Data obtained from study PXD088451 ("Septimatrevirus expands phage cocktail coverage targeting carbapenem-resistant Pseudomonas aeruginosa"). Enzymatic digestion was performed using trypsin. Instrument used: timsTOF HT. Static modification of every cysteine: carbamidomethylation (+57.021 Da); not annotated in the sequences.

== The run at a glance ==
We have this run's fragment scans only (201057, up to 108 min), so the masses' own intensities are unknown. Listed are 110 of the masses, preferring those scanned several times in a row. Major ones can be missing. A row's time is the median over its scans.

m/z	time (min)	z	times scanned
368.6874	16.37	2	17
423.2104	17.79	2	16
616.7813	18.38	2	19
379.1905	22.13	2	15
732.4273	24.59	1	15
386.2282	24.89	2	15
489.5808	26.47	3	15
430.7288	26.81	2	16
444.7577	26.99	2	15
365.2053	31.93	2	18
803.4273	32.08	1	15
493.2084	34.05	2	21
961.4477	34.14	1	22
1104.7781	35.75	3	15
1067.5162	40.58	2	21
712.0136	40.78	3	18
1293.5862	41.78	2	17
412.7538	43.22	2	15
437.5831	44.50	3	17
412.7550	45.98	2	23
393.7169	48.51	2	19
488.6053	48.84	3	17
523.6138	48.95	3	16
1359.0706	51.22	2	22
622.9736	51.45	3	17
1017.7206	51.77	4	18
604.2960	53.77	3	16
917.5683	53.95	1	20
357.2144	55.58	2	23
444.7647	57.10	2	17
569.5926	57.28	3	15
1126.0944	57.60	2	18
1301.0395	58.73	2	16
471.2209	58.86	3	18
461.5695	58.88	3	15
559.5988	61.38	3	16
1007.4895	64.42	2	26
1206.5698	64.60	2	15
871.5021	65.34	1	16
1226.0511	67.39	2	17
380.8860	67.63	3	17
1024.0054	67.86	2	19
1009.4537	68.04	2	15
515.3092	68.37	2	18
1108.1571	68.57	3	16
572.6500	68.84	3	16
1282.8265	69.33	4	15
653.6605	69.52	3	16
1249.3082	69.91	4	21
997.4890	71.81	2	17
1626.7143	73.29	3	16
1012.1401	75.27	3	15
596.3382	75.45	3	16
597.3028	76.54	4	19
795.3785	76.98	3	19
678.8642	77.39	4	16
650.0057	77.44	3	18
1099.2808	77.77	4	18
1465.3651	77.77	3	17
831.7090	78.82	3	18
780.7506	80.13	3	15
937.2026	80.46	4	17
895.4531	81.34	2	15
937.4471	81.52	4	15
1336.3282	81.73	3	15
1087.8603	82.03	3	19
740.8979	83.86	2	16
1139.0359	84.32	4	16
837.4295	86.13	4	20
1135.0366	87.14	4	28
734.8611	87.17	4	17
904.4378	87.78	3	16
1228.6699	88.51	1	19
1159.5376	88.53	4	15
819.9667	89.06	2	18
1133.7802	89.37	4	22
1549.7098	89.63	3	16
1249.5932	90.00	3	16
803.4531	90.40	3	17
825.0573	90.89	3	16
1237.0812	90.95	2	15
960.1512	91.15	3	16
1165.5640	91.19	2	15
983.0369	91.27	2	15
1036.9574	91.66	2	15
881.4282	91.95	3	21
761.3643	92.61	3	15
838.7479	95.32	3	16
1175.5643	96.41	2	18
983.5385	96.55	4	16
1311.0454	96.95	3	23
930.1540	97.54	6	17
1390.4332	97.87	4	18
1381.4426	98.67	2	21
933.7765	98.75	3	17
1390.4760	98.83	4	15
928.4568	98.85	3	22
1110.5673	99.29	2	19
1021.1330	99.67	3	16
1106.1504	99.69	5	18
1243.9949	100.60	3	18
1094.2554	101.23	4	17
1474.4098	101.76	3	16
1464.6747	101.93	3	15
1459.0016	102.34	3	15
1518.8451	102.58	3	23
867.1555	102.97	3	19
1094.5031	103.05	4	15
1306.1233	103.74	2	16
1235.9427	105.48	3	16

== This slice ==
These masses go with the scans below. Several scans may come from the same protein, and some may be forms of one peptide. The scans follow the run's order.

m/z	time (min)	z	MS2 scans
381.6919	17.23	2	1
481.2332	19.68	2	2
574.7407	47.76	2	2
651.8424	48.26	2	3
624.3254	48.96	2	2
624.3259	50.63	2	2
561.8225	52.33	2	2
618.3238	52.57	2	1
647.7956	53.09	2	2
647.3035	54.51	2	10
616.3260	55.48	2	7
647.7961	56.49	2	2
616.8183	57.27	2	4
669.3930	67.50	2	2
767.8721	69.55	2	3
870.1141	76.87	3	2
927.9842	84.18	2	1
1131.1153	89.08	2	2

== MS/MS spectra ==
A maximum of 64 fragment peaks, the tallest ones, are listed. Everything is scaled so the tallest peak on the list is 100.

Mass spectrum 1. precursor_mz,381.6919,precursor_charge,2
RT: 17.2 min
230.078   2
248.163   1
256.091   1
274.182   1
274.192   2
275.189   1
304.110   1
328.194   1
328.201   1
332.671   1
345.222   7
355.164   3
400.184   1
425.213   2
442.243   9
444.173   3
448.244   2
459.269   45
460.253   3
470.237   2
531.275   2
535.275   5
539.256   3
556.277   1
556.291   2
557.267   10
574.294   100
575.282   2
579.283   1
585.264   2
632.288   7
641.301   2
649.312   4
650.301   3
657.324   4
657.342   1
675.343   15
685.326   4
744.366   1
Call: STDNAVR
Probability correct: 99%
Other contenders: n/a
Fragment annotation: 230.08 int(DN), 274.19 y2, 304.11 b3, 328.20 y3-NH3, 345.22 y3, 400.18 int(DNAV), 442.24 y4-NH3, 459.27 y4, 556.28 y5-H2O, 557.27 y5-NH3, 574.29 y5, 657.32 y6-H2O, 675.34 y6

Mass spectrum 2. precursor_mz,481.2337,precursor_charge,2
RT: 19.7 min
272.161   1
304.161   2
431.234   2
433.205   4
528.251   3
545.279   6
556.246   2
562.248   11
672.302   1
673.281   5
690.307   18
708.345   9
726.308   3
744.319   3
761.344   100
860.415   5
Call: TVAQEEER
Probability correct: 99%
Other contenders: n/a
Fragment annotation: 272.16 b3, 304.16 y2, 433.21 y3, 562.25 y4, 672.30 y5-H2O, 673.28 y5-NH3, 690.31 y5, 744.32 y6-NH3, 761.34 y6, 860.42 y7

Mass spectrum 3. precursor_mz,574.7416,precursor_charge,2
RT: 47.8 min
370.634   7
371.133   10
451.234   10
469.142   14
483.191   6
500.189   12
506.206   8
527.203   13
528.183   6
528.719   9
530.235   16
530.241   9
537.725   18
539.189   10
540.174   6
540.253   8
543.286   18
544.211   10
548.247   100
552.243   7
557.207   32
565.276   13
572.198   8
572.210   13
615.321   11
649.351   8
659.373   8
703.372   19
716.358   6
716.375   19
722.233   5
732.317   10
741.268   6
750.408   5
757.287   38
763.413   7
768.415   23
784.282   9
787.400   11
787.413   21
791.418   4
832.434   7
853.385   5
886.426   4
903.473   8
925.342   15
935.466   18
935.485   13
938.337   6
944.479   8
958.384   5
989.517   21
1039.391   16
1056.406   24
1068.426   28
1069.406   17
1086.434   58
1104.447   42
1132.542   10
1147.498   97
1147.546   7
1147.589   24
Call: not identified

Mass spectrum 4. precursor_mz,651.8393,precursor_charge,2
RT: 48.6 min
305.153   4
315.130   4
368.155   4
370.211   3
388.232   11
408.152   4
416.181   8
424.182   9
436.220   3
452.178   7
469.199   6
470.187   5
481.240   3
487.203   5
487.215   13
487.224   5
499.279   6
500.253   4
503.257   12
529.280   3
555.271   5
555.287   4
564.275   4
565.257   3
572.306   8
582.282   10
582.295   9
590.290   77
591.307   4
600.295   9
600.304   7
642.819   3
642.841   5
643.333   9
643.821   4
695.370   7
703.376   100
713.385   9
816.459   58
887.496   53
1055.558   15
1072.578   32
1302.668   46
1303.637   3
Call: TEGQALLSDAAAR
Probability correct: 99%
Other contenders: n/a
Fragment annotation: 315.13 int(EGQ), 370.21 int(GQAL), 388.23 y4, 416.18 b4, 470.19 b5-NH3, 487.22 b5, 499.28 y10-H2O 2+, 503.26 y5, 572.31 a6, 590.29 y6, 600.30 b6, 695.37 b7-H2O, 703.38 y7, 713.39 b7, 816.46 y8, 887.50 y9, 1055.56 y11-NH3, 1072.58 y11, 1302.67 p

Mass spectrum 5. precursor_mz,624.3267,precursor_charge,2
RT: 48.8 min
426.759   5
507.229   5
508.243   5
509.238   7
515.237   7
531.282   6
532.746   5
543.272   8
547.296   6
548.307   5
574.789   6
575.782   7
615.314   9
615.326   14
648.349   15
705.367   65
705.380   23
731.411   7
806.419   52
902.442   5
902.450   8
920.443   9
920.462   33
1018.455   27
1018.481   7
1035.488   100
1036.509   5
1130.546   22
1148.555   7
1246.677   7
Call: VIDNTGTW(ox)GIR
Probability correct: 70%
Other contenders: n/a
Fragment annotation: 509.24 y9-H2O 2+, 543.27 b5, 547.30 y4, 574.79 y10 2+, 615.31 p-H2O 2+, 648.35 y5, 705.37 y6, 806.42 y7, 902.45 y8-H2O, 920.46 y8, 1018.46 y9-NH3, 1035.49 y9, 1130.55 y10-H2O, 1148.56 y10

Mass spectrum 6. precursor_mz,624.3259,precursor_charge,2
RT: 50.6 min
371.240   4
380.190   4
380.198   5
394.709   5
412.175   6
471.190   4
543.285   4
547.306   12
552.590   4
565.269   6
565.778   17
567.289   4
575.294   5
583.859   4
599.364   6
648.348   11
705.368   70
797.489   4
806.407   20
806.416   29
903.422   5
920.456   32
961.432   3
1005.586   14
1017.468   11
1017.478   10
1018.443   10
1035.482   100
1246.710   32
Call: VIDNTGTW(ox)GIR
Probability correct: 70%
Other contenders: n/a
Fragment annotation: 394.71 y7-H2O 2+, 543.29 b5, 547.31 y4, 565.78 y10-H2O 2+, 648.35 y5, 705.37 y6, 806.42 y7, 903.42 b8, 920.46 y8, 1017.48 y9-H2O, 1018.44 y9-NH3, 1035.48 y9

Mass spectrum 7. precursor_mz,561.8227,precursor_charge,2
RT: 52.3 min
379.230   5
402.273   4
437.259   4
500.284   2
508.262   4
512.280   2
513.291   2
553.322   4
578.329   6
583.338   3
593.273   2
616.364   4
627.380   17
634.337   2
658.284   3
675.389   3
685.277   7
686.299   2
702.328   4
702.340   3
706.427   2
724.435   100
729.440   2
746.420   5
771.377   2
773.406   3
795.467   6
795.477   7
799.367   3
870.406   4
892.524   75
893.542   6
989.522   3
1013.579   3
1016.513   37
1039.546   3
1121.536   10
Call: MVPAPPQLAAK
Probability correct: 99%
Other contenders: n/a
Fragment annotation: 402.27 y4, 578.33 int(PPQLAA), 627.38 y6, 724.44 y7, 795.48 y8, 892.52 y9

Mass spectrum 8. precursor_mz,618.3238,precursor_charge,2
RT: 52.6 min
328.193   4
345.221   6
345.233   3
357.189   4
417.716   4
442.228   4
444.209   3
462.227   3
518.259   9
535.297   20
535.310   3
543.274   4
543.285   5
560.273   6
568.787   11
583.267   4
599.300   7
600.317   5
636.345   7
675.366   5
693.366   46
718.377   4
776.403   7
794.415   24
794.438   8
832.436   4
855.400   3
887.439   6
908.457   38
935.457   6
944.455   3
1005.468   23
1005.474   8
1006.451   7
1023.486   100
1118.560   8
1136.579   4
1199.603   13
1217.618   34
Call: VIDNTGTW(kyn)GIR
Probability correct: 90%
Other contenders: n/a
Fragment annotation: 345.22 y3, 442.23 b4, 444.21 int(IDNT), 535.30 y4, 543.27 b5, 560.27 y10-NH3 2+, 568.79 y10 2+, 583.27 b6-NH3, 636.35 y5, 693.37 y6, 776.40 y7-H2O, 794.42 y7, 908.46 y8, 1005.47 y9-H2O, 1006.45 y9-NH3, 1023.49 y9, 1118.56 y10-H2O, 1136.58 y10

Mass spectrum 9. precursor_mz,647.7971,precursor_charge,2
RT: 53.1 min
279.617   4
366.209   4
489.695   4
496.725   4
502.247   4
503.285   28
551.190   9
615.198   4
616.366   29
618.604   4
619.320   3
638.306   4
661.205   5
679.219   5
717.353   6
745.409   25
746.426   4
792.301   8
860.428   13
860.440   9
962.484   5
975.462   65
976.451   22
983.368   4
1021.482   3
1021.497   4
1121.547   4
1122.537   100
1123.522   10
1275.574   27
Call: GDFN(deam)DEIDAGIK
Probability correct: 99%
Other contenders: n/a
Fragment annotation: 503.29 y5, 616.37 y6, 661.21 b6-H2O, 679.22 b6, 745.41 y7, 792.30 b7, 860.44 y8, 975.46 y9, 1122.54 y10

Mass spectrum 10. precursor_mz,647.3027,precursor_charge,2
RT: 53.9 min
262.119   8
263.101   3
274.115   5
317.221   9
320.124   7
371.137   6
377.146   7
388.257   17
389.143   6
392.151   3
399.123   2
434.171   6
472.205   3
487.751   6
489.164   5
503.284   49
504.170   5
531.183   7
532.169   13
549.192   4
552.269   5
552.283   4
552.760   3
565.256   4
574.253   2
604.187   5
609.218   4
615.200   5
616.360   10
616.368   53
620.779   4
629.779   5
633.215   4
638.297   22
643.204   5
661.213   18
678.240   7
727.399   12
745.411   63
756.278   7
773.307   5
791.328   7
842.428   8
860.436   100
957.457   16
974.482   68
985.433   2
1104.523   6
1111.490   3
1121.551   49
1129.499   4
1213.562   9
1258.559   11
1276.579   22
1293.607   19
Against scan 9, this peptide measures about 0.99 Da lighter. The peaks in common include that scan's y5, y6, y7 and y8. Moved by the same mass: scan 9's b6 to 678.24, b7 to 791.33, y9 to 974.48, y10 to 1121.55.
Call: GDFNDEIDAGIK
Probability correct: 99%
Other contenders: n/a
Fragment annotation: 262.12 int(FN), 317.22 y3, 320.12 b3, 377.15 int(DFN), 388.26 y4, 434.17 b4, 472.21 int(NDEI), 487.75 y9 2+, 503.28 y5, 531.18 b5-H2O, 532.17 b5-NH3, 549.19 b5, 552.27 y10-H2O 2+, 552.76 y10-NH3 2+, 616.37 y6, 638.30 p-H2O 2+, 661.21 b6-NH3, 678.24 b6, 727.40 y7-H2O, 745.41 y7, 773.31 b7-H2O, 791.33 b7, 842.43 y8-H2O, 860.44 y8, 957.46 y9-NH3, 974.48 y9, 1104.52 y10-NH3, 1121.55 y10, 1129.50 b11-H2O, 1293.61 p

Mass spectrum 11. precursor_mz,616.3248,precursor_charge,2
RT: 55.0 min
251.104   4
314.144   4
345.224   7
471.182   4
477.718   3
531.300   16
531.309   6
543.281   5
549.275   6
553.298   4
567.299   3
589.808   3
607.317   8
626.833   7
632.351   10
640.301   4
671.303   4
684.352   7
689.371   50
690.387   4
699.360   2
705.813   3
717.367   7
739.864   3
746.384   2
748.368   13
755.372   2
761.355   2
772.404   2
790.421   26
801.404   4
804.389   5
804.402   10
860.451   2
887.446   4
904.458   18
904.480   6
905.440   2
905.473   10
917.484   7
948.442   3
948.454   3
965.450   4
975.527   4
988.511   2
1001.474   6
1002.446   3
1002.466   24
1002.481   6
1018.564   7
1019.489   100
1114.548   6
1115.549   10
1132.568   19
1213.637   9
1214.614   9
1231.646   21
Against scan 8, the neutral mass is about 4.00 Da lighter. The peaks in common include that scan's b5 and y3. Shifted by that mass: that scan's y4 to 531.30, y5 to 632.35, y6 to 689.37, y7 to 790.42, y8 to 904.46.
Call: VIDNTGTWGIR
Probability correct: 99%
Other contenders: n/a
Fragment annotation: 345.22 y3, 531.30 y4, 543.28 b5, 607.32 p-H2O 2+, 632.35 y5, 689.37 y6, 772.40 y7-H2O, 790.42 y7, 887.45 y8-NH3, 904.46 y8, 1001.47 y9-H2O, 1002.47 y9-NH3, 1002.48 y9-H2O isotope, 1019.49 y9, 1114.55 y10-H2O, 1115.55 y10-NH3, 1132.57 y10, 1231.65 p
Likely co-fragmented peptide: AGNAISGEWIGR [z=2] - 314.14 b4, 717.37 y6, 804.40 y7, 917.48 y8

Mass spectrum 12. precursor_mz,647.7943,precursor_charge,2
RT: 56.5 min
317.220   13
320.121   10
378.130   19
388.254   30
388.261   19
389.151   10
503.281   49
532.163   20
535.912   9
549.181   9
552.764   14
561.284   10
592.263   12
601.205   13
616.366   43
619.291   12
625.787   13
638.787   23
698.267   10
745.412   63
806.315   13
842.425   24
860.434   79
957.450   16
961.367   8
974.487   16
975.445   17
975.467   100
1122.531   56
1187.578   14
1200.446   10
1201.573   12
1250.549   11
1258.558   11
Same precursor as scan 9, but 3 min later. Shared peaks include scan 9's y5, y6, y7, y8, y9 and y10.
Call: GDFN(deam)DEIDAGIK
Probability correct: 99%
Other contenders: n/a
Fragment annotation: 317.22 y3, 320.12 b3, 378.13 int(DFN(deam)), 388.25 y4, 503.28 y5, 532.16 b5-H2O, 552.76 y10-H2O 2+, 616.37 y6, 619.29 y11 2+, 638.79 p-H2O 2+, 745.41 y7, 842.43 y8-H2O, 860.43 y8, 957.45 y9-H2O, 975.47 y9, 1122.53 y10

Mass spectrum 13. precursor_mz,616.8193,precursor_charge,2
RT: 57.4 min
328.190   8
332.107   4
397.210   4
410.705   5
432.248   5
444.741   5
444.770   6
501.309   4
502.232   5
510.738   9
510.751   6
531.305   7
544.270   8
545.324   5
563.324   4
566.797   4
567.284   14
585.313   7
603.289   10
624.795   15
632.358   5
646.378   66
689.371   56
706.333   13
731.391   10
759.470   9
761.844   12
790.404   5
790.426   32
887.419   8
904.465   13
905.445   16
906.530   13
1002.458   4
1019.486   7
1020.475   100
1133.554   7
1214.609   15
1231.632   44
Relative to scan 11, this peptide measures about 0.99 Da heavier. The peaks in common include scan 11's y4, y5, y6 and y7. Shifted by that mass: that scan's b5 to 544.27, y8 to 905.45, y9 to 1020.48, y10 to 1133.55.
Call: VIDN(deam)TGTWGIR
Probability correct: 98%
Other contenders: n/a
Fragment annotation: 328.19 b3, 332.11 int(DN(deam)T), 502.23 y9-NH3 2+, 510.74 y9 2+, 531.31 y4, 544.27 b5, 567.28 y10 2+, 632.36 y5, 689.37 y6, 790.43 y7, 905.45 y8, 1002.46 y9-H2O, 1020.48 y9, 1133.55 y10

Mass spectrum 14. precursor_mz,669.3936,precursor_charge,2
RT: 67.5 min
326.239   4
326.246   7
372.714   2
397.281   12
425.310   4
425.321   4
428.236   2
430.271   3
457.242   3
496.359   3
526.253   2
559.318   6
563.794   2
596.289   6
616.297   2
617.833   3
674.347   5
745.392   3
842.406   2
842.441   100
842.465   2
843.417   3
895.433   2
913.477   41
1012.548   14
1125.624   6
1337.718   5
Call: VLLVAPADEIAAR
Probability correct: 99%
Other contenders: n/a
Fragment annotation: 326.25 b3, 397.28 int(LLVA), 425.31 b4, 430.27 y4, 457.24 y9 2+, 496.36 b5, 526.25 int(PADEI), 559.32 y5, 674.35 y6, 745.39 y7, 842.44 y8, 913.48 y9, 1012.55 y10, 1125.62 y11

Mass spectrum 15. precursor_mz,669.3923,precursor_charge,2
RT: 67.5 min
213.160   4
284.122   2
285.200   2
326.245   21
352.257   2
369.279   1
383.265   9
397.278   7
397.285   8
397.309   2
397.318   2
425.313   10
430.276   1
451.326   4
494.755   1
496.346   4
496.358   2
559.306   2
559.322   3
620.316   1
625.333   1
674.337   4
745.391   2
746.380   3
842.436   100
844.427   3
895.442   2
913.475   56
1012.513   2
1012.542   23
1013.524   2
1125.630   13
The same precursor as scan 14 and at about the same time. Shared peaks include scan 14's y4, y5, y6, y7, y8, y9, y10 and y11.
Call: VLLVAPADEIAAR
Probability correct: 99%
Other contenders: n/a
Fragment annotation: 213.16 b2, 284.12 int(PAD), 326.25 b3, 397.28 int(LLVA), 397.32 a4, 425.31 b4, 430.28 y4, 496.35 b5, 559.32 y5, 674.34 y6, 745.39 y7, 842.44 y8, 913.48 y9, 1012.54 y10, 1125.63 y11

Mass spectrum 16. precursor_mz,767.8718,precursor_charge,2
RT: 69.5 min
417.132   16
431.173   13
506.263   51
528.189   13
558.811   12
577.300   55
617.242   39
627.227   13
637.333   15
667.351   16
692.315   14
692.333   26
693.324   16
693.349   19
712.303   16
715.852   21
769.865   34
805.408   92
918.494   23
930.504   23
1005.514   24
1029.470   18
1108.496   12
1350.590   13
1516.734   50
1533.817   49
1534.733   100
Call: LADDDSLLDAPDFK
Probability correct: 99%
Other contenders: n/a
Fragment annotation: 506.26 y4, 577.30 y5, 617.24 b6, 692.33 y6, 712.30 b7-H2O, 805.41 y7, 918.49 y8, 1005.51 y9, 1029.47 b10, 1108.50 b11-H2O, 1350.59 y12, 1534.73 p

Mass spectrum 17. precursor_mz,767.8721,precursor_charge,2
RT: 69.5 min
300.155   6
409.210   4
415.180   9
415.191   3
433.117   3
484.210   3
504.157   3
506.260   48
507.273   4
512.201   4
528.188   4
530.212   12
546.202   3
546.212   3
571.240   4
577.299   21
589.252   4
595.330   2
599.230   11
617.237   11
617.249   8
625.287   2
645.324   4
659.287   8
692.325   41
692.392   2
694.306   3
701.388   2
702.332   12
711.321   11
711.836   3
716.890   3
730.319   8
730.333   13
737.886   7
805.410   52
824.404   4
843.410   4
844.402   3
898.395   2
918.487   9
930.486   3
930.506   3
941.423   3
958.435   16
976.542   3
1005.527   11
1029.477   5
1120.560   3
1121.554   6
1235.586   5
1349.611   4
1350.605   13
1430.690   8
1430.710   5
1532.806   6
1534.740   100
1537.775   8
Same precursor as scan 16 and at about the same time. Shared peaks include scan 16's b10, y4, y5, y6, y7, y8, y9 and y12.
Call: LADDDSLLDAPDFK
Probability correct: 99%
Other contenders: n/a
Fragment annotation: 300.16 b3, 409.21 y3, 415.18 b4, 506.26 y4, 512.20 b5-H2O, 530.21 b5, 577.30 y5, 599.23 b6-H2O, 617.24 b6, 692.33 y6, 702.33 y13-H2O 2+, 711.32 y13 2+, 730.32 b7, 805.41 y7, 843.41 b8, 918.49 y8, 958.44 b9, 1005.53 y9, 1029.48 b10, 1120.56 y10, 1235.59 y11, 1350.61 y12

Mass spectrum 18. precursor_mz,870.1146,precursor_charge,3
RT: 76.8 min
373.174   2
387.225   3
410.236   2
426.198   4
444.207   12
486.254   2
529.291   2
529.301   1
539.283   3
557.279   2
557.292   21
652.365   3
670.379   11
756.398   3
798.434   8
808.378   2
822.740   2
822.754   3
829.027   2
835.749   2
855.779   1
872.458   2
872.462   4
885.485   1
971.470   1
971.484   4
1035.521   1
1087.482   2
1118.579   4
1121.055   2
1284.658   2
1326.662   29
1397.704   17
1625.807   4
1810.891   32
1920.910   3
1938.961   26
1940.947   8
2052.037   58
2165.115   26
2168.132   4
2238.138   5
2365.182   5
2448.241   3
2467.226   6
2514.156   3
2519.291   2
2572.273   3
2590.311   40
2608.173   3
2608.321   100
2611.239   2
Call: AATEAILQANDIAPGHYPITWEAR
Probability correct: 90%
Other contenders: n/a
Fragment annotation: 373.17 b4, 426.20 b5-H2O, 444.21 b5, 529.30 a6, 539.28 b6-H2O, 557.29 b6, 652.37 b7-H2O, 670.38 b7, 798.43 b8, 822.75 y22 3+, 872.46 y7, 1035.52 y8, 1118.58 y20 2+, 1326.66 y11, 1397.70 y12, 1625.81 y14, 1810.89 y16, 1920.91 y17-H2O, 1938.96 y17, 2052.04 y18, 2165.12 y19, 2365.18 y21, 2448.24 y22-H2O, 2519.29 y23-H2O, 2608.32 p

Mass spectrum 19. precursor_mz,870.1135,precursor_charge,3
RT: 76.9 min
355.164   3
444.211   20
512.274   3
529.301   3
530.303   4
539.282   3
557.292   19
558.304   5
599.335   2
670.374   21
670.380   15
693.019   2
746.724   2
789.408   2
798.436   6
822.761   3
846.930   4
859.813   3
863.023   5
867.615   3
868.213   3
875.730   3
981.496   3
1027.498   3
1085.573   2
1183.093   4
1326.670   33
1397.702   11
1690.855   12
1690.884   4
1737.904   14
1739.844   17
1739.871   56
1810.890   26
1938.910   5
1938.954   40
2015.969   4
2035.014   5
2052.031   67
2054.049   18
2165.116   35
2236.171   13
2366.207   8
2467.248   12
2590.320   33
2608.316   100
Same precursor as scan 18 and at about the same time. The peaks in common include that scan's b7, b8, y11, y12, y16, y17, y18 and y19.
Call: AATEAILQANDIAPGHYPITWEAR
Probability correct: 90%
Other contenders: n/a
Fragment annotation: 355.16 b4-H2O, 444.21 b5, 529.30 a6, 539.28 b6-H2O, 557.29 b6, 670.38 b7, 798.44 b8, 1183.09 y21 2+, 1326.67 y11, 1397.70 y12, 1739.84 y15, 1810.89 y16, 1938.95 y17, 2035.01 y18-NH3, 2052.03 y18, 2165.12 y19, 2236.17 y20, 2608.32 p

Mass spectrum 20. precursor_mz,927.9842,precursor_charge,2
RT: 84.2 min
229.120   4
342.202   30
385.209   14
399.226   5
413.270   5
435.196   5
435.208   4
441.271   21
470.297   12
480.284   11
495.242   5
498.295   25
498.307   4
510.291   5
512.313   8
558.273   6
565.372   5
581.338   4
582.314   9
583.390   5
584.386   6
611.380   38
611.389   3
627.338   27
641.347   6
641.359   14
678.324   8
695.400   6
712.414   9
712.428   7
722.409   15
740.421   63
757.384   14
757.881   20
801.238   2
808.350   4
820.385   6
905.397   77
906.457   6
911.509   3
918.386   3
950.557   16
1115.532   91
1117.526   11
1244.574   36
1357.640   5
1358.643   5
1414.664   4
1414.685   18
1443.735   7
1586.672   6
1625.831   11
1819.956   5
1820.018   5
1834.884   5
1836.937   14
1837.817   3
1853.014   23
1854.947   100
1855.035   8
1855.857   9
Call: IDLVGLEPLPGQGMEMR
Probability correct: 99%
Other contenders: n/a
Fragment annotation: 229.12 b2, 342.20 b3, 385.21 int(DLVG), 399.23 int(VGLE), 435.20 y3, 441.27 b4, 470.30 a5, 480.28 b5-H2O, 498.30 b5, 558.27 y10 2+, 611.38 b6, 712.43 a7, 722.41 b7-H2O, 740.42 b7, 757.38 y14 2+, 757.88 y14 2+ isotope, 808.35 y7, 905.40 y8, 950.56 b9, 1115.53 y10, 1244.57 y11, 1357.64 y12, 1358.64 y12 isotope, 1414.69 y13, 1854.95 p

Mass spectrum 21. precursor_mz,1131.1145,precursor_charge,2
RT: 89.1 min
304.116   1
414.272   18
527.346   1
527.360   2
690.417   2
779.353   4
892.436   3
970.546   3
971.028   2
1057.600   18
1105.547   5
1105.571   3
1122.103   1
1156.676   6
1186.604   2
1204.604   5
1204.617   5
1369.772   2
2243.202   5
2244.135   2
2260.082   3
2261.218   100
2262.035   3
Call: LAGSSSEFINVVPGNVYIPLGK
Probability correct: 90%
Other contenders: n/a
Fragment annotation: 414.27 y4, 527.36 y5, 690.42 y6, 779.35 b8, 892.44 b9, 1057.60 y10, 1105.55 b11, 1122.10 p-H2O 2+, 1156.68 y11, 1186.60 b12-H2O, 1204.62 b12, 1369.77 y13, 2261.22 p

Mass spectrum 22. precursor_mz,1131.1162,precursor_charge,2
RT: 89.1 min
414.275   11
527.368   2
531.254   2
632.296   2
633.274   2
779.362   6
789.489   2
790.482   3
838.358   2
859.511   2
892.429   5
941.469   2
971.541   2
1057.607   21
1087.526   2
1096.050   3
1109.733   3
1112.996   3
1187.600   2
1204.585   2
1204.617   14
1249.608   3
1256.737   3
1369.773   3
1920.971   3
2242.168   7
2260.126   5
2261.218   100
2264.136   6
The same precursor as scan 21 and at about the same time. Shared peaks include scan 21's b8, b9, b12, y4, y10 and y13.
Call: LAGSSSEFINVVPGNVYIPLGK
Probability correct: 90%
Other contenders: n/a
Fragment annotation: 414.28 y4, 531.25 int(PGNVY), 632.30 b7, 779.36 b8, 789.49 y7, 892.43 b9, 1057.61 y10, 1087.53 b11-H2O, 1187.60 b12-NH3, 1204.62 b12, 1369.77 y13, 2261.22 p

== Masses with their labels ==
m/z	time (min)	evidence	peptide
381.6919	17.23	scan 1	STDNAVR
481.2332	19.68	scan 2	TVAQEEER
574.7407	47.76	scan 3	not assigned
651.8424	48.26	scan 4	TEGQALLSDAAAR
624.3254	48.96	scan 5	VIDNTGTW(ox)GIR (uncertain)
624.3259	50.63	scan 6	VIDNTGTW(ox)GIR (uncertain)
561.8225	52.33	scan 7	MVPAPPQLAAK
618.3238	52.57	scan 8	VIDNTGTW(kyn)GIR
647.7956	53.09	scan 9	GDFN(deam)DEIDAGIK
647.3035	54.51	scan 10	GDFNDEIDAGIK
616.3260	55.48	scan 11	VIDNTGTWGIR
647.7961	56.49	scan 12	GDFN(deam)DEIDAGIK
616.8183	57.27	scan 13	VIDN(deam)TGTWGIR
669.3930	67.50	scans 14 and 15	VLLVAPADEIAAR
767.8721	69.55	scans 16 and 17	LADDDSLLDAPDFK
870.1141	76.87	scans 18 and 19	AATEAILQANDIAPGHYPITWEAR
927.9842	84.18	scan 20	IDLVGLEPLPGQGMEMR
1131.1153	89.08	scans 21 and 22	LAGSSSEFINVVPGNVYIPLGK